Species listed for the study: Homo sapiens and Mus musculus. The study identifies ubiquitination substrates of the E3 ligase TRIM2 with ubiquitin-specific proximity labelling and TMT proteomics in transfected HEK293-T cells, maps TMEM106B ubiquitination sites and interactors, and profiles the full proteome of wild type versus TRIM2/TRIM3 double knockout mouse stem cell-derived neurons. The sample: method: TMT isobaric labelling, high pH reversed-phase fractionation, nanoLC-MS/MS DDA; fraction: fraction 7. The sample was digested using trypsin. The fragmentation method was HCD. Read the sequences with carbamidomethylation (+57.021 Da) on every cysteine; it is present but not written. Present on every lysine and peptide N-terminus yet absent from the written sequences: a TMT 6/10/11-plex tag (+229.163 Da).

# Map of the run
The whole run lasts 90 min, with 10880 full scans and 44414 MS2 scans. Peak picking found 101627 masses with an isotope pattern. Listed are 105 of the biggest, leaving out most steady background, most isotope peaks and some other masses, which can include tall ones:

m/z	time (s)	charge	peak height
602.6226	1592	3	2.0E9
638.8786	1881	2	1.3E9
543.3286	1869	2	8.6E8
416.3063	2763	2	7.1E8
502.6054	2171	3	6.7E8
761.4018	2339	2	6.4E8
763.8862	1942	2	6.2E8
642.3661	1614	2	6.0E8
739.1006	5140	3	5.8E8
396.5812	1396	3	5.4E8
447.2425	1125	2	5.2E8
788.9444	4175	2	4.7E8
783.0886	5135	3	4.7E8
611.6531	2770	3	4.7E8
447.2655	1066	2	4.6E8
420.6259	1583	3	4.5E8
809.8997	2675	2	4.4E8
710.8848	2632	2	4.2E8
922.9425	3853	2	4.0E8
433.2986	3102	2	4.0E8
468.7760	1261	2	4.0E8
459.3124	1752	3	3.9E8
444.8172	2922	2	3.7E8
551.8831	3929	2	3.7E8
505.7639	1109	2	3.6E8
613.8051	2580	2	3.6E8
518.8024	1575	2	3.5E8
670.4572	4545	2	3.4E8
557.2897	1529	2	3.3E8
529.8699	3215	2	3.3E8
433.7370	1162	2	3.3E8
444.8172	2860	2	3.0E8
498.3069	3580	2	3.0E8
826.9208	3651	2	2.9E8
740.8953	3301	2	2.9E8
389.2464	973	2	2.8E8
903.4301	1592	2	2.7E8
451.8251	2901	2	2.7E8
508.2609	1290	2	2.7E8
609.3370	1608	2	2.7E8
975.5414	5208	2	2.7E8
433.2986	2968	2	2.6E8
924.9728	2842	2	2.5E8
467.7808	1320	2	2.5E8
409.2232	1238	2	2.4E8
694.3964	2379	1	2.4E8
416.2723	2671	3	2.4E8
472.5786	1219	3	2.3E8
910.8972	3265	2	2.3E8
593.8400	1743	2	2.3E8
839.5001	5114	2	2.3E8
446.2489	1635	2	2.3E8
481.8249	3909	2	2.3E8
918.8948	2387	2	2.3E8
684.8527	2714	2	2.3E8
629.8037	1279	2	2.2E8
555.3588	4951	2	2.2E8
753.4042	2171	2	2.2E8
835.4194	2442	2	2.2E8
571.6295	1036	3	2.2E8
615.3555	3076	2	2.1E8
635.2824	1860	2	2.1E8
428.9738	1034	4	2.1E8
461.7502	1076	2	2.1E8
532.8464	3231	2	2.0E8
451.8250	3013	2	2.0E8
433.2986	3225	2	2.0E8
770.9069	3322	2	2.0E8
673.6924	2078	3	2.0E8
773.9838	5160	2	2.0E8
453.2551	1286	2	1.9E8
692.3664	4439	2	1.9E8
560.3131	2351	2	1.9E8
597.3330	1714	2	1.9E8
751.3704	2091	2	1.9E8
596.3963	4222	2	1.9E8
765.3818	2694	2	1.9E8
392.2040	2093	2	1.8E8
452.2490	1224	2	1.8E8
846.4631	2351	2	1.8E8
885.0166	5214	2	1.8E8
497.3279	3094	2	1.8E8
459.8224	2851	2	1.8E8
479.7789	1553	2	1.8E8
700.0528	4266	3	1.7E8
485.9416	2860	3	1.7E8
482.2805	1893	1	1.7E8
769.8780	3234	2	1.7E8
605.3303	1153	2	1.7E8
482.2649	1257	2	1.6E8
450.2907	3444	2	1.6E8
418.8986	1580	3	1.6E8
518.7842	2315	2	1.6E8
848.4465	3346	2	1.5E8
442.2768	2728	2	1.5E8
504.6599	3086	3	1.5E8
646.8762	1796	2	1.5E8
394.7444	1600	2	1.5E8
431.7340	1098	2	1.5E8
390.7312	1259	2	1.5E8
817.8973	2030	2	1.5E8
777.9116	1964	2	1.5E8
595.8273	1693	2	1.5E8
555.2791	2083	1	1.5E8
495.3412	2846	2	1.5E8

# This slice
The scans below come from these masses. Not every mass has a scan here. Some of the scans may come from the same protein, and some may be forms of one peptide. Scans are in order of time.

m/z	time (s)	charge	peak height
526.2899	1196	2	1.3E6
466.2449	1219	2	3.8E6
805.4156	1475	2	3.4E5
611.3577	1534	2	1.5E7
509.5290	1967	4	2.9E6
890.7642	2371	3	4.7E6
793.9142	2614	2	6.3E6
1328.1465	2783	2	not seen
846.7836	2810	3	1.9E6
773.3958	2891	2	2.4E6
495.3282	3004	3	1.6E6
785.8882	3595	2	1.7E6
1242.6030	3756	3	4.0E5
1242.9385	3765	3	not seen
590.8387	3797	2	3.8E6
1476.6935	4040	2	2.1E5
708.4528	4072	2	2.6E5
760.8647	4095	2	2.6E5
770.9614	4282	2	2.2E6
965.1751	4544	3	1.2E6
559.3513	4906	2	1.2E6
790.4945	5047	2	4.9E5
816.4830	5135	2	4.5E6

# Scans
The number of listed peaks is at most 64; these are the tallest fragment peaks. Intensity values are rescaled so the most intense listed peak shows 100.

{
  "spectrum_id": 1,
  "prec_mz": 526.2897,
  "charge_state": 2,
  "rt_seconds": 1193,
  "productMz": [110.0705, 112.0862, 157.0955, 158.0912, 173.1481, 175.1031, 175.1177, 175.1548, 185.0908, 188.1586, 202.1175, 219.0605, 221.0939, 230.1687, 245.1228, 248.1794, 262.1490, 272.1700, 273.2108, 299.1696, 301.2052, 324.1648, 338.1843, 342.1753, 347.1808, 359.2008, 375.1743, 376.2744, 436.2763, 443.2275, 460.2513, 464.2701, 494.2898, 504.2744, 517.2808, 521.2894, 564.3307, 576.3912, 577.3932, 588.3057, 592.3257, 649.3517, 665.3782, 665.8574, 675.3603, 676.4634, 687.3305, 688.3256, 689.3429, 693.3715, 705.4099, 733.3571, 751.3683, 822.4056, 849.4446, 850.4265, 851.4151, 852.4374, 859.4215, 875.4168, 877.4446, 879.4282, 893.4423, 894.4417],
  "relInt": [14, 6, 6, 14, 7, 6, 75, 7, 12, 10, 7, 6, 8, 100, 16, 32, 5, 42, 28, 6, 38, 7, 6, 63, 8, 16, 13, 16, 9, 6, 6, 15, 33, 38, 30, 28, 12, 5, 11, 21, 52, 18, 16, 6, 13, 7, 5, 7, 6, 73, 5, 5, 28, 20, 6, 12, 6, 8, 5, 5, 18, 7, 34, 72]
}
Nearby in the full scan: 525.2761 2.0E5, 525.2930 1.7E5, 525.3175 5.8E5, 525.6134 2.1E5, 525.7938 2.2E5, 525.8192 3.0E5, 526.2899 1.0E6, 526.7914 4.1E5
Shortlist: {"AYGATPSR": 0.99}
Fragment assignments:
R-NH3 immonium 112.0862
PS-CO internal 157.0955
y1-NH3 158.0912
y1 175.1177
PS internal 185.0908
whole tag 230.1687
y2-NH3 245.1228
y2 262.1490
a1 273.2108
b1 301.2052
y3-NH3 342.1753
y3 359.2008
a2 436.2763
y4 460.2513
b2 464.2701
parent-H2O++ 517.2808
b3 521.2894
a4 564.3307
y6 588.3057
b4 592.3257
a5 665.3782
b5-H2O 675.3603
b5 693.3715
y7-H2O 733.3571
y7 751.3683

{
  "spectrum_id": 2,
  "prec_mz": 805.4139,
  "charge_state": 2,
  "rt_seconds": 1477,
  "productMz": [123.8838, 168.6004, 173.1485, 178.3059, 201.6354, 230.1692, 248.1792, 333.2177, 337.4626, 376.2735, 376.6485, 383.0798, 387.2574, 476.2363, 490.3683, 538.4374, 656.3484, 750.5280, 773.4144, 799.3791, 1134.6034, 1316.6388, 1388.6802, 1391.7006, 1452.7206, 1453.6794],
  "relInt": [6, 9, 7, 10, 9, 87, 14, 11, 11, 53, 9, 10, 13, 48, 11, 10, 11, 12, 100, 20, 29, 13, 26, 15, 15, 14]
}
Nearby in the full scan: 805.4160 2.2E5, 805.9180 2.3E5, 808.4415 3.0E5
Shortlist: unidentified

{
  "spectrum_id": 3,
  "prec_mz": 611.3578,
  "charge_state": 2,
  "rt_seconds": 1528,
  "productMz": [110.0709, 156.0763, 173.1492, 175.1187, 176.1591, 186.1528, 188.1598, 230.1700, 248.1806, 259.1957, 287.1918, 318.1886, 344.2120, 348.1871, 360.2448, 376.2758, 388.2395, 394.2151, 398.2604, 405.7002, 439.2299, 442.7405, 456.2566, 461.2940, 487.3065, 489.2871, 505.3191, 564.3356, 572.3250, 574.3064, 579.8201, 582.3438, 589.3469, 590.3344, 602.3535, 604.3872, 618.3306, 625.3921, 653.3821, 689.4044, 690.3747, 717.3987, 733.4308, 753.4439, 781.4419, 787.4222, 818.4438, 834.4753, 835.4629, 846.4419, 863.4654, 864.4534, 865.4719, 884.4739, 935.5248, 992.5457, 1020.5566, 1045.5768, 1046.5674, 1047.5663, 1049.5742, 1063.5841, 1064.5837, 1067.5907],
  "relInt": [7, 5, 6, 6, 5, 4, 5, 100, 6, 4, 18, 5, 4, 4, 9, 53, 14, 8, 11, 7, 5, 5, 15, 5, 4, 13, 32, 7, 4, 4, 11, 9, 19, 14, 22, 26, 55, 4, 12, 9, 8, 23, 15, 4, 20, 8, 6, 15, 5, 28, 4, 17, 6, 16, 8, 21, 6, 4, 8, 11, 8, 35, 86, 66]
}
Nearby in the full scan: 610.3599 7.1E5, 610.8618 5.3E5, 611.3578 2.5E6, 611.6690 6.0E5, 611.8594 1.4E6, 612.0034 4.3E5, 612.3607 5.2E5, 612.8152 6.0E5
Shortlist: {"GTTEVEK": 0.99}
Fragment assignments:
whole tag 230.1700
a1 259.1957
b1 287.1918
a2 360.2448
y1 376.2758
b2 388.2395
a3 461.2940
y2-H2O 487.3065
b3 489.2871
y2 505.3191
a4 590.3344
parent-H2O++ 602.3535
y3 604.3872
b4 618.3306
a5 689.4044
b5 717.3987
y4 733.4308
a6 818.4438
y5 834.4753
b6 846.4419
y6 935.5248

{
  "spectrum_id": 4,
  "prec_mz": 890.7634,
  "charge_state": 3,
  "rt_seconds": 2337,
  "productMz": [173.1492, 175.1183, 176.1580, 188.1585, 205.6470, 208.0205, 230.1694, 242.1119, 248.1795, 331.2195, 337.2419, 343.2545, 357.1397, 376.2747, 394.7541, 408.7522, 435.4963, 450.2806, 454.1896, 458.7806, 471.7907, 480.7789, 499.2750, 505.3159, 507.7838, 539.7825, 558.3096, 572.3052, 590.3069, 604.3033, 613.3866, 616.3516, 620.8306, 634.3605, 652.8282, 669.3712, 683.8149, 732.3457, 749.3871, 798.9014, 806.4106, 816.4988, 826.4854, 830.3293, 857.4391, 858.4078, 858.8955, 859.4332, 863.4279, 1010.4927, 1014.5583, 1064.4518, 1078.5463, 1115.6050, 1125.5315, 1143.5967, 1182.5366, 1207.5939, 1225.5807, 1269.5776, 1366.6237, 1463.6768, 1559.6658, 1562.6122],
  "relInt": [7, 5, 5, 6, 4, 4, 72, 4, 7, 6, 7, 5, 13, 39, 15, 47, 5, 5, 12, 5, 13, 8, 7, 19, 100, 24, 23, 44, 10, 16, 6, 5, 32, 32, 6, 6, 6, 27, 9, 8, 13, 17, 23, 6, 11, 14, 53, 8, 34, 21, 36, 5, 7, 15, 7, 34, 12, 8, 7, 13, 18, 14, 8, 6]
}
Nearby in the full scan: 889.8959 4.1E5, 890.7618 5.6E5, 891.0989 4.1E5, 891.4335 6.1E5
Shortlist: {"KNDM[Oxidation]DEPPSGDFGGDEEK": 0.99}
Fragment assignments:
whole tag 230.1694
PSG internal 242.1119
PSGD internal 357.1397
y1 376.2747
b3++ 408.7522
PPSGD internal 454.1896
y2 505.3159
b5++ 539.7825
b6++ 604.3033
y3-H2O 616.3516
y3 634.3605
b7++ 652.8282
y11++ 683.8149
y12++ 732.3457
y4 749.3871
y5 806.4106
b3 816.4988
y6 863.4279
y7 1010.4927
b5-CH4SO 1014.5583
b5 1078.5463
y8 1125.5315
b6-CH4SO 1143.5967
y9 1182.5366
b6 1207.5939
y10 1269.5776
y11 1366.6237
y12 1463.6768

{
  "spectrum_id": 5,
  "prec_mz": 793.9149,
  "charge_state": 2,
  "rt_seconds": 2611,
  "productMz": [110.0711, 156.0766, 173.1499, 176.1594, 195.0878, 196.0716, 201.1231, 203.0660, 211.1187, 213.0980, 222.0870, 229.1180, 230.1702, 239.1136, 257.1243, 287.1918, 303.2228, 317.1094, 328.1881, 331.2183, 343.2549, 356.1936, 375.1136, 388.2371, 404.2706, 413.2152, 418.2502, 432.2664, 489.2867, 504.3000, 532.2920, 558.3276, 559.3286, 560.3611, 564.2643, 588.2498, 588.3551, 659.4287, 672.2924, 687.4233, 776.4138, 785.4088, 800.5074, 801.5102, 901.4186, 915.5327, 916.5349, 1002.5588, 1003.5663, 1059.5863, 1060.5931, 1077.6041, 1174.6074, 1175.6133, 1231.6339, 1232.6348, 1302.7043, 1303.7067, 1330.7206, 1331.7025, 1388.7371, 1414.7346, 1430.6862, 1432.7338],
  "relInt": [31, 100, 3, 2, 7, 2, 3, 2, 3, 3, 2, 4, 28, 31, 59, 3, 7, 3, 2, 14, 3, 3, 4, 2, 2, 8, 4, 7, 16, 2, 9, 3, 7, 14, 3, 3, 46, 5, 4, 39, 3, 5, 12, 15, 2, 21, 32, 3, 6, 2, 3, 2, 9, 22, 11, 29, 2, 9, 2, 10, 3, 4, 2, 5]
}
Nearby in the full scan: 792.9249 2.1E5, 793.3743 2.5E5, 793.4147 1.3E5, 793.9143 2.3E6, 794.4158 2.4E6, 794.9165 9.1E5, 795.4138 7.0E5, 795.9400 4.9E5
Shortlist: {"TTGVVLDSGDGVTH": 0.99}
Fragment assignments:
H immonium 110.0711
y1 156.0766
VT internal 201.1231
DS internal 203.0660
LD internal 229.1180
whole tag 230.1702
y2-H2O 239.1136
y2 257.1243
a1 303.2228
SGDG internal 317.1094
VLD internal 328.1881
b1 331.2183
y3 356.1936
DSGD internal 375.1136
a2 404.2706
y4 413.2152
b2 432.2664
b3 489.2867
a4 560.3611
b4 588.3551
a5 659.4287
y7 672.2924
b5 687.4233
parent-NH3++ 785.4088
b6 800.5074
b7 915.5327
b8 1002.5588
b9 1059.5863
b10 1174.6074
b11 1231.6339

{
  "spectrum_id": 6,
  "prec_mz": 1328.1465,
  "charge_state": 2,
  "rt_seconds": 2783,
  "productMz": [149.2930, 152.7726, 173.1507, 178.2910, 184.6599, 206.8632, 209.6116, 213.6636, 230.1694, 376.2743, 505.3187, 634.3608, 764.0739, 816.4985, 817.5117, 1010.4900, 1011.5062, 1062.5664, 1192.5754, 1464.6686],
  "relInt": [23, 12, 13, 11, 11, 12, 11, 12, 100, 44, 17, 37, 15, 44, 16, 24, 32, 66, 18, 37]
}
Shortlist: {"KNDMDEPPSGDFGGDEEK as its M+1 isotope": 0.90}
Fragment assignments:
whole tag 230.1694
y1 376.2743
y2 505.3187
y3 634.3608
b3 816.4985
y7 1010.4900
b5 1062.5664

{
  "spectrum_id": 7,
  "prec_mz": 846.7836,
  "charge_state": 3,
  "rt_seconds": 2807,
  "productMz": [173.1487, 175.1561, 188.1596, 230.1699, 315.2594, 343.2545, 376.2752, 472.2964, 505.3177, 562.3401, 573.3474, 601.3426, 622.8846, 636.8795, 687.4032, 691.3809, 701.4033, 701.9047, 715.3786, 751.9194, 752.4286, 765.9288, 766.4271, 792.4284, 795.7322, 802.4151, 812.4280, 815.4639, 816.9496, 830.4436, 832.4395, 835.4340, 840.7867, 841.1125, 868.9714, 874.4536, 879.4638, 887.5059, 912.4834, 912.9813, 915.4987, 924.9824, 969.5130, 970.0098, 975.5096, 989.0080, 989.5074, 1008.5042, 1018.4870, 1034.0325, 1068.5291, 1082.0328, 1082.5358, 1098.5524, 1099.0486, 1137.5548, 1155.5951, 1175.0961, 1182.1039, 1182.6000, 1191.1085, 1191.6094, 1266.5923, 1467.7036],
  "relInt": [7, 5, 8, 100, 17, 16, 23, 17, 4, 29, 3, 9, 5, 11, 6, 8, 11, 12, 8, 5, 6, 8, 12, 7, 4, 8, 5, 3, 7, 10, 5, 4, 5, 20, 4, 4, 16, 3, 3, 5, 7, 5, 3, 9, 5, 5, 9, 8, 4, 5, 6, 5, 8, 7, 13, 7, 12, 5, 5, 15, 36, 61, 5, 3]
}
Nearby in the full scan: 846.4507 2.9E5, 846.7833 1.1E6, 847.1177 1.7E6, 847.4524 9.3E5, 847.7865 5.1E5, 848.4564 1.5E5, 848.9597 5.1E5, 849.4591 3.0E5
Shortlist: {"IEENSLKEEESTEGEK": 0.99}
Fragment assignments:
whole tag 230.1699
a1 315.2594
b1 343.2545
y1 376.2752
b2 472.2964
y2 505.3177
y3 562.3401
a3 573.3474
b3 601.3426
b7++ 636.8795
y4 691.3809
b8++ 701.4033
b8++ 13C 701.9047
b4 715.3786
b9++ 765.9288
b9++ 13C 766.4271
y5 792.4284
b5 802.4151
y10++ 812.4280
b10++ 830.4436
parent-H2O+++ 840.7867
parent-NH3+++ 841.1125
y11++ 868.9714
y6 879.4638
a6 887.5059
y12++ 912.4834
y12++ 13C 912.9813
b6 915.4987
y13++ 969.5130
b13++ 989.0080
b13++ 13C 989.5074
y7 1008.5042
y14++ 1034.0325
b15++ 1082.0328
b15++ 13C 1082.5358
y15++ 1098.5524
y15++ 13C 1099.0486
y8 1137.5548
y9 1266.5923

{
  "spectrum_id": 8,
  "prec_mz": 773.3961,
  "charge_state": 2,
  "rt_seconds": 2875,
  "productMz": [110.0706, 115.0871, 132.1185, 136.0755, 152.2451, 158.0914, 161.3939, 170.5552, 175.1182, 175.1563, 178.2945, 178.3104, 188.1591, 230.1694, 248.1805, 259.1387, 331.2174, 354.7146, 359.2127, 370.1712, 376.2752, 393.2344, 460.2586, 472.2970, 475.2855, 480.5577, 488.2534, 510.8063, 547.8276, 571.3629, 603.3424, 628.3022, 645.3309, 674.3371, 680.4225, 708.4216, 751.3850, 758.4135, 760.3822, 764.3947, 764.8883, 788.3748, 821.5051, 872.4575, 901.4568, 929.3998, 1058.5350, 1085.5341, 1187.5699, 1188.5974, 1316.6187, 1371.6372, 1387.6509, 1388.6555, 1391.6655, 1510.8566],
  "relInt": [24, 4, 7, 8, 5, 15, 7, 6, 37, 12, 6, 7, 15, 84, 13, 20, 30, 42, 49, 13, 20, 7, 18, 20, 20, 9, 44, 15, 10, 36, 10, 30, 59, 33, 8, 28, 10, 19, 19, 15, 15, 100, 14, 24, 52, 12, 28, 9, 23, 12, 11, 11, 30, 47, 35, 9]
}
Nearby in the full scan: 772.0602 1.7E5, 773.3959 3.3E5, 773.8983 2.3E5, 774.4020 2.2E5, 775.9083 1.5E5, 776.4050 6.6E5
Shortlist: {"EEWNIPSGQTR": 0.99}
Fragment assignments:
y1-NH3 158.0914
y1 175.1182
whole tag 230.1694
y2-NH3 259.1387
a1 331.2174
b1 359.2127
PSGQ internal 370.1712
a2 460.2586
b2 488.2534
y6-NH3 628.3022
y6 645.3309
b3 674.3371
y7 758.4135
a4 760.3822
parent-H2O++ 764.3947
parent-NH3++ 764.8883
b4 788.3748
y8 872.4575
b5 901.4568
y9 1058.5350
b7 1085.5341
y10 1187.5699

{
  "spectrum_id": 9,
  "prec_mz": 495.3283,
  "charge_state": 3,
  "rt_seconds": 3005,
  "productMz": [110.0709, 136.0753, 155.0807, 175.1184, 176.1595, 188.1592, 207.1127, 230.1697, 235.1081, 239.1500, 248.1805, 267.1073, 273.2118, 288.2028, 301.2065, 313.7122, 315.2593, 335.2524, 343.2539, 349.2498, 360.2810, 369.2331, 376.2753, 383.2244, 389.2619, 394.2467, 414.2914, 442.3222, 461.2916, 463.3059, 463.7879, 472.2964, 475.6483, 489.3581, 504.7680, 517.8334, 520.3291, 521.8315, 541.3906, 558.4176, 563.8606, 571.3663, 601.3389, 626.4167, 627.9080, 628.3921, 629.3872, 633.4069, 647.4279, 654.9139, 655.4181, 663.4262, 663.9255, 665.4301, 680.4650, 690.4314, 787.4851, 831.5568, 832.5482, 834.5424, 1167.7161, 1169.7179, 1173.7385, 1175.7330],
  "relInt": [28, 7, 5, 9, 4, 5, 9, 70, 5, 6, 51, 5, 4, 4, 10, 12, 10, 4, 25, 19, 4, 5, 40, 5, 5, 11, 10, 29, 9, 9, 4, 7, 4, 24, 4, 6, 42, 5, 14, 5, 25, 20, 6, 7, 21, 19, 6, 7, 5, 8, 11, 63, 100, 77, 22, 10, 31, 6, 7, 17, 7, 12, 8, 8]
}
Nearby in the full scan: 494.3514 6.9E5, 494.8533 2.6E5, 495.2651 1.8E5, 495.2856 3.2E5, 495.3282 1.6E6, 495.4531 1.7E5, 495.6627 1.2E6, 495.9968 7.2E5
Shortlist: {"LVVRPGLGSK": 0.99}
Fragment assignments:
whole tag 230.1697
a1 315.2593
b1 343.2539
b4++ 349.2498
y1 376.2753
b5-NH3++ 389.2619
y6++ 394.2467
b2 442.3222
y2 463.3059
y7-NH3++ 463.7879
y7++ 472.2964
y3 520.3291
y8++ 521.8315
b3 541.3906
y9++ 571.3663
y4 633.4069
b4-NH3 680.4650
y5 690.4314
y6 787.4851
b6-NH3 834.5424

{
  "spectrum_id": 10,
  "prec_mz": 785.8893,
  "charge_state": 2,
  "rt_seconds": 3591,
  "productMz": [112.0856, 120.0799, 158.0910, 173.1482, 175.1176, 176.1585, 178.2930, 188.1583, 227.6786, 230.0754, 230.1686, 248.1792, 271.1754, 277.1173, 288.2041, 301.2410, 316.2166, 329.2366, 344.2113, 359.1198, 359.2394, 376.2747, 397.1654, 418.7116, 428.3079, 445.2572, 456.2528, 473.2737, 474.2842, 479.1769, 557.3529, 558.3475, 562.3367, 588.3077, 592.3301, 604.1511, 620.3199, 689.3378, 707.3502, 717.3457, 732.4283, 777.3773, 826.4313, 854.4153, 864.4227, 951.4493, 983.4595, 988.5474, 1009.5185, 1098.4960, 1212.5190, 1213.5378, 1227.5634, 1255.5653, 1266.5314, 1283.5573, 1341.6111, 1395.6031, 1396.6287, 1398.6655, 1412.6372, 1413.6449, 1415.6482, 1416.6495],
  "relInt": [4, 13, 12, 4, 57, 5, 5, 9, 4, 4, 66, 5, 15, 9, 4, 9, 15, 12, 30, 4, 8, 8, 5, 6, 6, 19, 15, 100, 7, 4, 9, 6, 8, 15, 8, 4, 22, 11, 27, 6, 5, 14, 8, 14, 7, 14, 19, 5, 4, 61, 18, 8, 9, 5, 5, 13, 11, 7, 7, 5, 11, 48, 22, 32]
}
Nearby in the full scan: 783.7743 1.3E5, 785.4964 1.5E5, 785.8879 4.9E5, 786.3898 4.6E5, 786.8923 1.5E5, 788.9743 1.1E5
Shortlist: {"NEFSFEDNAIR": 0.99}
Fragment assignments:
R-NH3 immonium 112.0856
F immonium 120.0799
y1-NH3 158.0910
y1 175.1176
DN internal 230.0754
whole tag 230.1686
y2-NH3 271.1754
EF internal 277.1173
y2 288.2041
a1 316.2166
b1 344.2113
EDN internal 359.1198
y3 359.2394
a2 445.2572
y4-NH3 456.2528
y4 473.2737
SFED internal 479.1769
y5 588.3077
a3 592.3301
b3 620.3199
b4-H2O 689.3378
b4 707.3502
y6 717.3457
parent-NH3++ 777.3773
b5 854.4153
y7 864.4227
y8 951.4493
b6 983.4595
b7 1098.4960
b8 1212.5190
y10 1227.5634
a9 1255.5653
b9-NH3 1266.5314
b9 1283.5573
b10 1396.6287

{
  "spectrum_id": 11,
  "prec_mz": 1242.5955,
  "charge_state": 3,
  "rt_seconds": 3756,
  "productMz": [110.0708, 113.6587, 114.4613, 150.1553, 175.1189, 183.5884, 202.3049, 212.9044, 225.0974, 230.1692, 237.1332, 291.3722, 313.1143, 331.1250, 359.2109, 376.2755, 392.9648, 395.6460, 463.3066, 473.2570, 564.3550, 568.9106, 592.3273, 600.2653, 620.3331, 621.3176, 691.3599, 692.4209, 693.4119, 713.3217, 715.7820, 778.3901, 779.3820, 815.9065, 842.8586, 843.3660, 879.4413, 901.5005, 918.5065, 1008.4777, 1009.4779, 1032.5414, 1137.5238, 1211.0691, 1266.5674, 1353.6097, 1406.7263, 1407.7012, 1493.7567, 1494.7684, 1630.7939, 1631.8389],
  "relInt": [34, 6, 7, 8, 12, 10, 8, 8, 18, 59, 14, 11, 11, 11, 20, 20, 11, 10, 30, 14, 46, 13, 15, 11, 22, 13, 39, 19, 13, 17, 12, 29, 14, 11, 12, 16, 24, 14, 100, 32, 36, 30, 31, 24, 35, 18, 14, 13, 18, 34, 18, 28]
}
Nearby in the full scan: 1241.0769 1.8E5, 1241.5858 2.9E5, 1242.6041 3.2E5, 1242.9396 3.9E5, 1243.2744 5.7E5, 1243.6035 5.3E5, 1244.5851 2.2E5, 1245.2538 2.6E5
Shortlist: {"ENFASTEEESSNESLLVHSSSSLNPEQTSK": 0.90}
Fragment assignments:
H immonium 110.0708
HS internal 225.0974
whole tag 230.1692
VH internal 237.1332
SNE-H2O internal 313.1143
SNE internal 331.1250
b1 359.2109
y1 376.2755
y2 463.3066
b2 473.2570
y3 564.3550
a3 592.3273
b3 620.3331
b4 691.3599
y4 692.4209
b5 778.3901
y13++ 815.9065
b6 879.4413
y6 918.5065
b7 1008.4777
b7 13C 1009.4779
y7 1032.5414
b8 1137.5238
b9 1266.5674
b10 1353.6097
y11 1406.7263
y12 1493.7567
y13 1630.7939

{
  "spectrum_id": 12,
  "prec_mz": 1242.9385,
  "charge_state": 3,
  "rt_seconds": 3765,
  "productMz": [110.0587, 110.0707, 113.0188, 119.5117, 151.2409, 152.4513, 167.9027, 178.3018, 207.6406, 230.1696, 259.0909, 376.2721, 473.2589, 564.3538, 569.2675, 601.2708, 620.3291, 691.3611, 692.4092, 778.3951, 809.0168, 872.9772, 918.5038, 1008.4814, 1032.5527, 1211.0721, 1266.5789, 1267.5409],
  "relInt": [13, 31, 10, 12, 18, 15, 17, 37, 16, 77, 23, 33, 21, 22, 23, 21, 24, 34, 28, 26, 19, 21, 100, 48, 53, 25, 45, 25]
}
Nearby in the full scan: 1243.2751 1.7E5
Shortlist: {"ENFASTEEESSNESLLVHSSSSLNPEQTSK as its M+1 isotope": 0.90}
Fragment assignments:
H immonium 110.0707
whole tag 230.1696
EE internal 259.0909
y1 376.2721
b2 473.2589
y3 564.3538
b3 620.3291
b4 691.3611
y4 692.4092
b5 778.3951
y6 918.5038
b7 1008.4814
y7 1032.5527
b9 1266.5789

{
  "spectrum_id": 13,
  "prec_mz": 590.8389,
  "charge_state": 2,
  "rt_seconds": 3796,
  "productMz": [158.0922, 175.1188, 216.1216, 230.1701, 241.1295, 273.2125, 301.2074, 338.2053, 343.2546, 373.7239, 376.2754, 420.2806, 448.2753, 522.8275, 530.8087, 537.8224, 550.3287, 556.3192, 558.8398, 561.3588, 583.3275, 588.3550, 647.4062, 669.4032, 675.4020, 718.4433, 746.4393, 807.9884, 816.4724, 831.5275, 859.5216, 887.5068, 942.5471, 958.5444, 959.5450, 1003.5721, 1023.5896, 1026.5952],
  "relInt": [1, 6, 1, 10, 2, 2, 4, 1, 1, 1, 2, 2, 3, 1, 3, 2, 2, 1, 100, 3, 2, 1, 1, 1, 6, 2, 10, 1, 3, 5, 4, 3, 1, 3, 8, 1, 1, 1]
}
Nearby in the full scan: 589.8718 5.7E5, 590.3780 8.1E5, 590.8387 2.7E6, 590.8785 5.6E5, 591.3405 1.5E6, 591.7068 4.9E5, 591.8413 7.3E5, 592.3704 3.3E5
Shortlist: {"AFLNAIM[Oxidation]R": 0.99}
Fragment assignments:
y1-NH3 158.0922
y1 175.1188
whole tag 230.1701
a1 273.2125
b1 301.2074
a2 420.2806
b2 448.2753
y5-CH4SO 556.3192
parent-CH4SO++ 558.8398
b3 561.3588
a4 647.4062
y6-CH4SO 669.4032
b4 675.4020
a5 718.4433
b5 746.4393
y7-CH4SO 816.4724
a6 831.5275
b6 859.5216

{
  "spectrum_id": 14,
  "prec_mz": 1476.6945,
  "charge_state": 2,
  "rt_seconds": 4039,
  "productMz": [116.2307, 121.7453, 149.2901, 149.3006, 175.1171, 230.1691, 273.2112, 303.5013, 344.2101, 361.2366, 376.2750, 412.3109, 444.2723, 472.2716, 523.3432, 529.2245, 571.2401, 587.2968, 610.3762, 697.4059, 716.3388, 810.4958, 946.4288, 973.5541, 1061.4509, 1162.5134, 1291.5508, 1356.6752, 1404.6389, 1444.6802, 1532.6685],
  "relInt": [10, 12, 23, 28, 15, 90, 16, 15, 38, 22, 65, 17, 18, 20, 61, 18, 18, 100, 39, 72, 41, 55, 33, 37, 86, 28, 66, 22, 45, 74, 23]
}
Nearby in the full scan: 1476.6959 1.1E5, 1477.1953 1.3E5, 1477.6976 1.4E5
Shortlist: {"NQDETEDTELQGM[Oxidation]NEYLSSFK": 0.99}
Fragment assignments:
whole tag 230.1691
b1 344.2101
y1 376.2750
a2 444.2723
b2 472.2716
y2 523.3432
b3 587.2968
y3 610.3762
y4 697.4059
b4 716.3388
y5 810.4958
b6 946.4288
y6 973.5541
b7 1061.4509
b8 1162.5134
b9 1291.5508
b10 1404.6389

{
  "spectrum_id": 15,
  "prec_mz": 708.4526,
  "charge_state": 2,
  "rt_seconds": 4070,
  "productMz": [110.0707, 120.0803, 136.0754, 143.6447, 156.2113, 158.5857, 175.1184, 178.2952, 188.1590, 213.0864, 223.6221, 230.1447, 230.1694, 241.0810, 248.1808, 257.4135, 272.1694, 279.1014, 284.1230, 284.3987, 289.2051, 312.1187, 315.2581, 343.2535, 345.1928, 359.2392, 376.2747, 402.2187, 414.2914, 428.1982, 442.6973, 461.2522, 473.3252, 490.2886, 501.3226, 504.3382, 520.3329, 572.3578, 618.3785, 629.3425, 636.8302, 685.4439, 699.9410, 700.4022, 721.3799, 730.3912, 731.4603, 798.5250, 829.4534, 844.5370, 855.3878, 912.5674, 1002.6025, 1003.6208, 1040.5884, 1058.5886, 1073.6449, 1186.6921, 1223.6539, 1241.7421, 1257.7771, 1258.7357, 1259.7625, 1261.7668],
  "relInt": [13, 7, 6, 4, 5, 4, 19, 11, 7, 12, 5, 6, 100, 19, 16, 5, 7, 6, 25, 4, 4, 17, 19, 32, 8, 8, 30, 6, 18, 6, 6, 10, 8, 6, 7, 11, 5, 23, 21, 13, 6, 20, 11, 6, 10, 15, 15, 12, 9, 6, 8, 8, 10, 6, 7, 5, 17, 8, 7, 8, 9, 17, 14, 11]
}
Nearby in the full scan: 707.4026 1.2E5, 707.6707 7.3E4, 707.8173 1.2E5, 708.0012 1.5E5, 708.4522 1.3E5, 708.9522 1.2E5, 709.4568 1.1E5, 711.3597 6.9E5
Shortlist: {"LASALLNQK": 0.99}
Fragment assignments:
whole tag 230.1694
a1 315.2581
b1 343.2535
y1 376.2747
b2 414.2914
a3 473.3252
b3 501.3226
y2 504.3382
b4 572.3578
y3 618.3785
b5 685.4439
parent-NH3++ 699.9410
y4 731.4603
b6 798.5250
y5 844.5370
b7 912.5674
y7 1002.6025
y8 1073.6449

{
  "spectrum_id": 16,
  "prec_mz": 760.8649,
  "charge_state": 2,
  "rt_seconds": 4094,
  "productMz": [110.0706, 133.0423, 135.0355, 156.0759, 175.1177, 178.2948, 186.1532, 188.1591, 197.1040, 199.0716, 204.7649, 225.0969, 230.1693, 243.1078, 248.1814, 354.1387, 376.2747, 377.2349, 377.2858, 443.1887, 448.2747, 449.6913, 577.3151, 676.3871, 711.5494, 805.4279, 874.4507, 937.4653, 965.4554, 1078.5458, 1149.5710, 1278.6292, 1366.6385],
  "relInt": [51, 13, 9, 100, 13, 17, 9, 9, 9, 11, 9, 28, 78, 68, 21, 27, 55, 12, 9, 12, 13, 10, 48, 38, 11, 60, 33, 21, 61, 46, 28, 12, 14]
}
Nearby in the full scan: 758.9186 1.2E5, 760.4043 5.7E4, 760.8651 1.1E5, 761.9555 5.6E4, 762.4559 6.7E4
Shortlist: {"FAEVECLAESH": 0.99}
Fragment assignments:
H immonium 110.0706
C(cam) immonium 133.0423
y1 156.0759
y2-H2O 225.0969
whole tag 230.1693
y2 243.1078
y3-H2O 354.1387
b1 377.2349
y4 443.1887
b2 448.2747
b3 577.3151
b4 676.3871
b5 805.4279
a6 937.4653
b6 965.4554
b7 1078.5458
b8 1149.5710
b9 1278.6292

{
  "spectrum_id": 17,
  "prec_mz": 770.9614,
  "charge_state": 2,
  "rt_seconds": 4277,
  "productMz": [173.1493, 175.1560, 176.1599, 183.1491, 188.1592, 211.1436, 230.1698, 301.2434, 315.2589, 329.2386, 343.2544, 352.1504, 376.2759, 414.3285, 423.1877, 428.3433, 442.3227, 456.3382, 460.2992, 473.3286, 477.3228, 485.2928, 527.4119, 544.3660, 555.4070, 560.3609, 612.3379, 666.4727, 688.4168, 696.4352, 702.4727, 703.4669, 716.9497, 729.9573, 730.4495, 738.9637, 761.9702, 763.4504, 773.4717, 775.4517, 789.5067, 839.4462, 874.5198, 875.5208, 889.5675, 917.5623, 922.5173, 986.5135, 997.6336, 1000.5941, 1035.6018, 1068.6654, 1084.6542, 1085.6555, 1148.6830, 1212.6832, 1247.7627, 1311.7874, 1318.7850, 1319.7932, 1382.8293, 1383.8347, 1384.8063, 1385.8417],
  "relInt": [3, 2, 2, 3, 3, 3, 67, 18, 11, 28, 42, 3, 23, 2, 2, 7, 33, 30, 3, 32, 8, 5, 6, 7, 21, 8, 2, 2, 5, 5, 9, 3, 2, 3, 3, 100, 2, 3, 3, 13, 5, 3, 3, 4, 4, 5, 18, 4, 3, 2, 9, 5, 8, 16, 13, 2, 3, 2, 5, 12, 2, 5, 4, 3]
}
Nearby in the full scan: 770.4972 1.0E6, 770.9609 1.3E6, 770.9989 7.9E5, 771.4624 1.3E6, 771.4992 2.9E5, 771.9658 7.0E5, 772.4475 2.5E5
Shortlist: {"VLIFSQM[Oxidation]TK": 0.99}
Fragment assignments:
whole tag 230.1698
a1 301.2434
b1 329.2386
y1 376.2759
a2 414.3285
b2 442.3227
y2-NH3 460.2992
y2 477.3228
a3 527.4119
b3 555.4070
y3-CH4SO 560.3609
y4-CH4SO 688.4168
b4 702.4727
parent-CH4SO++ 738.9637
y5-CH4SO 775.4517
b5 789.5067
y5 839.4462
a6 889.5675
b6 917.5623
y6-CH4SO 922.5173
y6 986.5135
y7-CH4SO 1035.6018
y8-CH4SO 1148.6830
y8 1212.6832
Likely also present: LIPLTTQAPK, 2+, precursor 770.50. Ions: b2 456.3382, y2 473.3286, y3 544.3660, b4 666.4727, y5 773.4717, y6 874.5198, y8 1084.6542

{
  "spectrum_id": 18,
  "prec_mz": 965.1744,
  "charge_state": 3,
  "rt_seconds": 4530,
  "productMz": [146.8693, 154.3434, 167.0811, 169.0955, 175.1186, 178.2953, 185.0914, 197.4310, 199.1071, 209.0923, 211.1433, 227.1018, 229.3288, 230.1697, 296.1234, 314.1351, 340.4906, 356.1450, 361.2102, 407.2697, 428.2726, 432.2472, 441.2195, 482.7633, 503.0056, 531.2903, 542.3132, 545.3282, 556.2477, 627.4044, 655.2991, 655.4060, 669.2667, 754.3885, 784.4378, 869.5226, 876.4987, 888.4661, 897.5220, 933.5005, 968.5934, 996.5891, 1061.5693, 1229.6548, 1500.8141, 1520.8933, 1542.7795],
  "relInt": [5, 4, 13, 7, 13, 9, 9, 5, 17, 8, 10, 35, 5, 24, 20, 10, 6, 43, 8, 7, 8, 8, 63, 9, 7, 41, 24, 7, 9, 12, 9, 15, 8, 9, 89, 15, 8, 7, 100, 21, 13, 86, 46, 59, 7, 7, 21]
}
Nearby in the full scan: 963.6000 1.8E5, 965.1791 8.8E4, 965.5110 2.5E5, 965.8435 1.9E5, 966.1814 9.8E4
Shortlist: {"PTNLELVPEEPSEPAPPLVVDHER": 0.99}
Fragment assignments:
PS-H2O internal 167.0811
PA internal 169.0955
y1 175.1186
PS internal 185.0914
PE-CO internal 199.1071
PE-H2O internal 209.0923
PL internal 211.1433
PE internal 227.1018
whole tag 230.1697
EPS-H2O internal 296.1234
EPS internal 314.1351
PEE internal 356.1450
b2 428.2726
y3 441.2195
y8++ 482.7633
y9++ 531.2903
b3 542.3132
y4 556.2477
PEEPSE internal 669.2667
y6 754.3885
b5 784.4378
a6 869.5226
b6 897.5220
a7 968.5934
b7 996.5891
y9 1061.5693
y11 1229.6548
y14 1542.7795

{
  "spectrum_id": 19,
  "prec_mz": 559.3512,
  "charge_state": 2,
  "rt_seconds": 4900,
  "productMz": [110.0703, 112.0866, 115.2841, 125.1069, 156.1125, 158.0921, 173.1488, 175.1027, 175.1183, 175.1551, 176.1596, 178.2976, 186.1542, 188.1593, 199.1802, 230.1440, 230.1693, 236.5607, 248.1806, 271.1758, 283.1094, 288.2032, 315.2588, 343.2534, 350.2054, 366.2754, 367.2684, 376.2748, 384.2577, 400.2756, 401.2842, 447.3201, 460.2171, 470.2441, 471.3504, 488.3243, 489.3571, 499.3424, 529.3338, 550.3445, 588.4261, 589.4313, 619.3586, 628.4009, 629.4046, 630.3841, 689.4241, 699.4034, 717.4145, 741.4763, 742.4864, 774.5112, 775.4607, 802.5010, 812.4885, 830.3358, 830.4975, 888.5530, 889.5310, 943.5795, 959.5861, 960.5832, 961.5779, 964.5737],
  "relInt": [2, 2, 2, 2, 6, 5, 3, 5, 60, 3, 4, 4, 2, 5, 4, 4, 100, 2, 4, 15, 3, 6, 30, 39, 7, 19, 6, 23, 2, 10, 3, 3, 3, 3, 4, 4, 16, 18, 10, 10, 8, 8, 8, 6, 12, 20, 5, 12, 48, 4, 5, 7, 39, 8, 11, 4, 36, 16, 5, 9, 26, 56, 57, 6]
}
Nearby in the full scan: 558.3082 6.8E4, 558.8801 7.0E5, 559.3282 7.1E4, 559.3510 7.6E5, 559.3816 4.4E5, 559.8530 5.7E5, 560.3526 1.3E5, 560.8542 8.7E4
Shortlist: {"IGVMSLIR": 0.99}
Fragment assignments:
R-NH3 immonium 112.0866
y1-NH3 158.0921
y1 175.1183
whole tag 230.1693
y2-NH3 271.1758
y2 288.2032
a1 315.2588
b1 343.2534
y3-NH3 384.2577
b2 400.2756
y3 401.2842
a3 471.3504
b3 499.3424
parent-H2O++ 550.3445
y5 619.3586
b4 630.3841
a5 689.4241
b5-H2O 699.4034
b5 717.4145
a6 802.5010
b6-H2O 812.4885
b6 830.4975
b7 943.5795

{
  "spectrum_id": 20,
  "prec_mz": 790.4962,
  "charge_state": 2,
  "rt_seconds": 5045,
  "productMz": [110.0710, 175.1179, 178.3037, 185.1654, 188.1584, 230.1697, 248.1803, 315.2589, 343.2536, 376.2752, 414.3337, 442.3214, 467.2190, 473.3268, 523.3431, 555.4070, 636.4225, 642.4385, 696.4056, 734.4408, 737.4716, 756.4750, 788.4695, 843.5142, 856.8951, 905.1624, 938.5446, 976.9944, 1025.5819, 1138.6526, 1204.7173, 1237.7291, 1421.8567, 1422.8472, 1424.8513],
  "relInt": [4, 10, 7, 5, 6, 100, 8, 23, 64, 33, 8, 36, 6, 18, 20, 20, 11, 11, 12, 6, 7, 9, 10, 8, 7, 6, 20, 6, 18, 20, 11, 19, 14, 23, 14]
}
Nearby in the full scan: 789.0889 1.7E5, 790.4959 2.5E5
Shortlist: {"IVLSGGSTLFK": 0.99}
Fragment assignments:
whole tag 230.1697
a1 315.2589
b1 343.2536
y1 376.2752
a2 414.3337
b2 442.3214
y2 523.3431
b3 555.4070
y3 636.4225
b4 642.4385
y4 737.4716
b6 756.4750
b7 843.5142
y7 938.5446
y8 1025.5819
y9 1138.6526
b10 1204.7173
y10 1237.7291

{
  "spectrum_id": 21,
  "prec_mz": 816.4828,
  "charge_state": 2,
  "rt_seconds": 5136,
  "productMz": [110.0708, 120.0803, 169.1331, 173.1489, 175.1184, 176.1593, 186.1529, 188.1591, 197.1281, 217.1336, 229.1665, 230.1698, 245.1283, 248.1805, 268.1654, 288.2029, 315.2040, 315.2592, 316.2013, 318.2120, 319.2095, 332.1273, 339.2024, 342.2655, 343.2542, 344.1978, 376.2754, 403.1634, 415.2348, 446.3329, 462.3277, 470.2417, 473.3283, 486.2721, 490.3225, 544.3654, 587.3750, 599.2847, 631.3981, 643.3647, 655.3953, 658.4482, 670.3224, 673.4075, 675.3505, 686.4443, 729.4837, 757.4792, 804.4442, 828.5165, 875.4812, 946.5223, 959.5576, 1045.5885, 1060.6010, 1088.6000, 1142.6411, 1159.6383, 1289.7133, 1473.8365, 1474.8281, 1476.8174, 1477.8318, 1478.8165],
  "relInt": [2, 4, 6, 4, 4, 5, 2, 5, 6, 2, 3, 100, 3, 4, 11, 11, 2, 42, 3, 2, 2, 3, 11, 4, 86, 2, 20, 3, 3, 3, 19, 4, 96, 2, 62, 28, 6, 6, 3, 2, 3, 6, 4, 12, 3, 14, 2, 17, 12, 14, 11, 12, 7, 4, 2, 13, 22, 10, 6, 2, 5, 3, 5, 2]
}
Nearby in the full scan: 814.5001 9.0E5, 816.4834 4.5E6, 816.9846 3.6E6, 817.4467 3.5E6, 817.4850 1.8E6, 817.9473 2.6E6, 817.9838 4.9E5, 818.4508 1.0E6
Shortlist: {"LFPVAAMEAPK": 0.99}
Fragment assignments:
F immonium 120.0803
PV-CO internal 169.1331
PV internal 197.1281
FP-CO internal 217.1336
whole tag 230.1698
FP internal 245.1283
PVA internal 268.1654
a1 315.2592
AME internal 332.1273
PVAA internal 339.2024
b1 343.2542
FPV internal 344.1978
y1 376.2754
AAME internal 403.1634
FPVA internal 415.2348
a2 462.3277
PVAAM internal 470.2417
y2 473.3283
b2 490.3225
y3 544.3654
b3 587.3750
PVAAME internal 599.2847
y4-H2O 655.3953
a4 658.4482
y4 673.4075
b4 686.4443
a5 729.4837
b5 757.4792
y5 804.4442
b6 828.5165
y6 875.4812
y7 946.5223
b7 959.5576
y8 1045.5885
a8 1060.6010
b8 1088.6000
y9 1142.6411
b9 1159.6383
y10 1289.7133

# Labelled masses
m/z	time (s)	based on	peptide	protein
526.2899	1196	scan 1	AYGATPSR	Dync2h1
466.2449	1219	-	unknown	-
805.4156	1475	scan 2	unknown	-
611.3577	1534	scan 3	GTTEVEK	Chd4
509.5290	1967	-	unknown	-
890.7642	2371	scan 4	KNDM[Oxidation]DEPPSGDFGGDEEK	Chd4
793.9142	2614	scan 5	TTGVVLDSGDGVTH	Actr1b (or a close relative)
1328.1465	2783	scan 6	KNDMDEPPSGDFGGDEEK as its M+1 isotope	Chd4
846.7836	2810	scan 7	IEENSLKEEESTEGEK	Chd4
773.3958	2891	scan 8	EEWNIPSGQTR	Atad2b
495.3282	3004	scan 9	LVVRPGLGSK	Chd4 (or a close relative)
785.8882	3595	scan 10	NEFSFEDNAIR	Chd4 (or a close relative)
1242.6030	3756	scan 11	ENFASTEEESSNESLLVHSSSSLNPEQTSK	Atad2b
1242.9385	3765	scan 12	ENFASTEEESSNESLLVHSSSSLNPEQTSK as its M+1 isotope	Atad2b
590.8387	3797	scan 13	AFLNAIM[Oxidation]R	Chd4 (or a close relative)
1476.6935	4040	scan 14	NQDETEDTELQGM[Oxidation]NEYLSSFK	Chd4
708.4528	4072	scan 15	LASALLNQK	Dync2h1
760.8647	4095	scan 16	FAEVECLAESH	Chd4
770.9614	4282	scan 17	VLIFSQM[Oxidation]TK	Chd4 (or a close relative)
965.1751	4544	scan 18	PTNLELVPEEPSEPAPPLVVDHER	Atad2b
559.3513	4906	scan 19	IGVMSLIR	Chd4
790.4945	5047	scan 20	IVLSGGSTLFK	Actr1b (or a close relative)
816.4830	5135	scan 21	LFPVAAMEAPK	Chd4

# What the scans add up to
- Scans 1 and 15: 2 peptides of Cytoplasmic dynein 2 heavy chain 1 (Dync2h1, Q45VK7). These scans cover residues 2863-2870 and 4113-4121 of its 4306 residues.
- Scans 3, 4, 6, 7, 9, 10, 13, 14, 16, 17, 19 and 21: 11 peptides of Chromodomain-helicase-DNA-binding protein 4 (Chd4, Q6PDQ2). These scans cover residues 570-587, 812-822, 1017-1027, 1062-1070, 1190-1199, 1254-1274, 1416-1423, 1489-1496, 1559-1574, 1640-1646 and 1825-1835 of its 1915 residues. 4 of the peptides could also come from a close relative.
- Scans 5 and 20: 2 peptides of Beta-centractin (Actr1b, Q8R5C5). These scans cover residues 153-166 and 298-308 of its 376 residues. Each could also come from a close relative.
- Scans 8, 11, 12 and 18: 3 peptides of ATPase family, AAA domain containing 2B (Atad2b, E9Q166). These scans cover residues 112-122, 1230-1259 and 1379-1402 of its 1460 residues.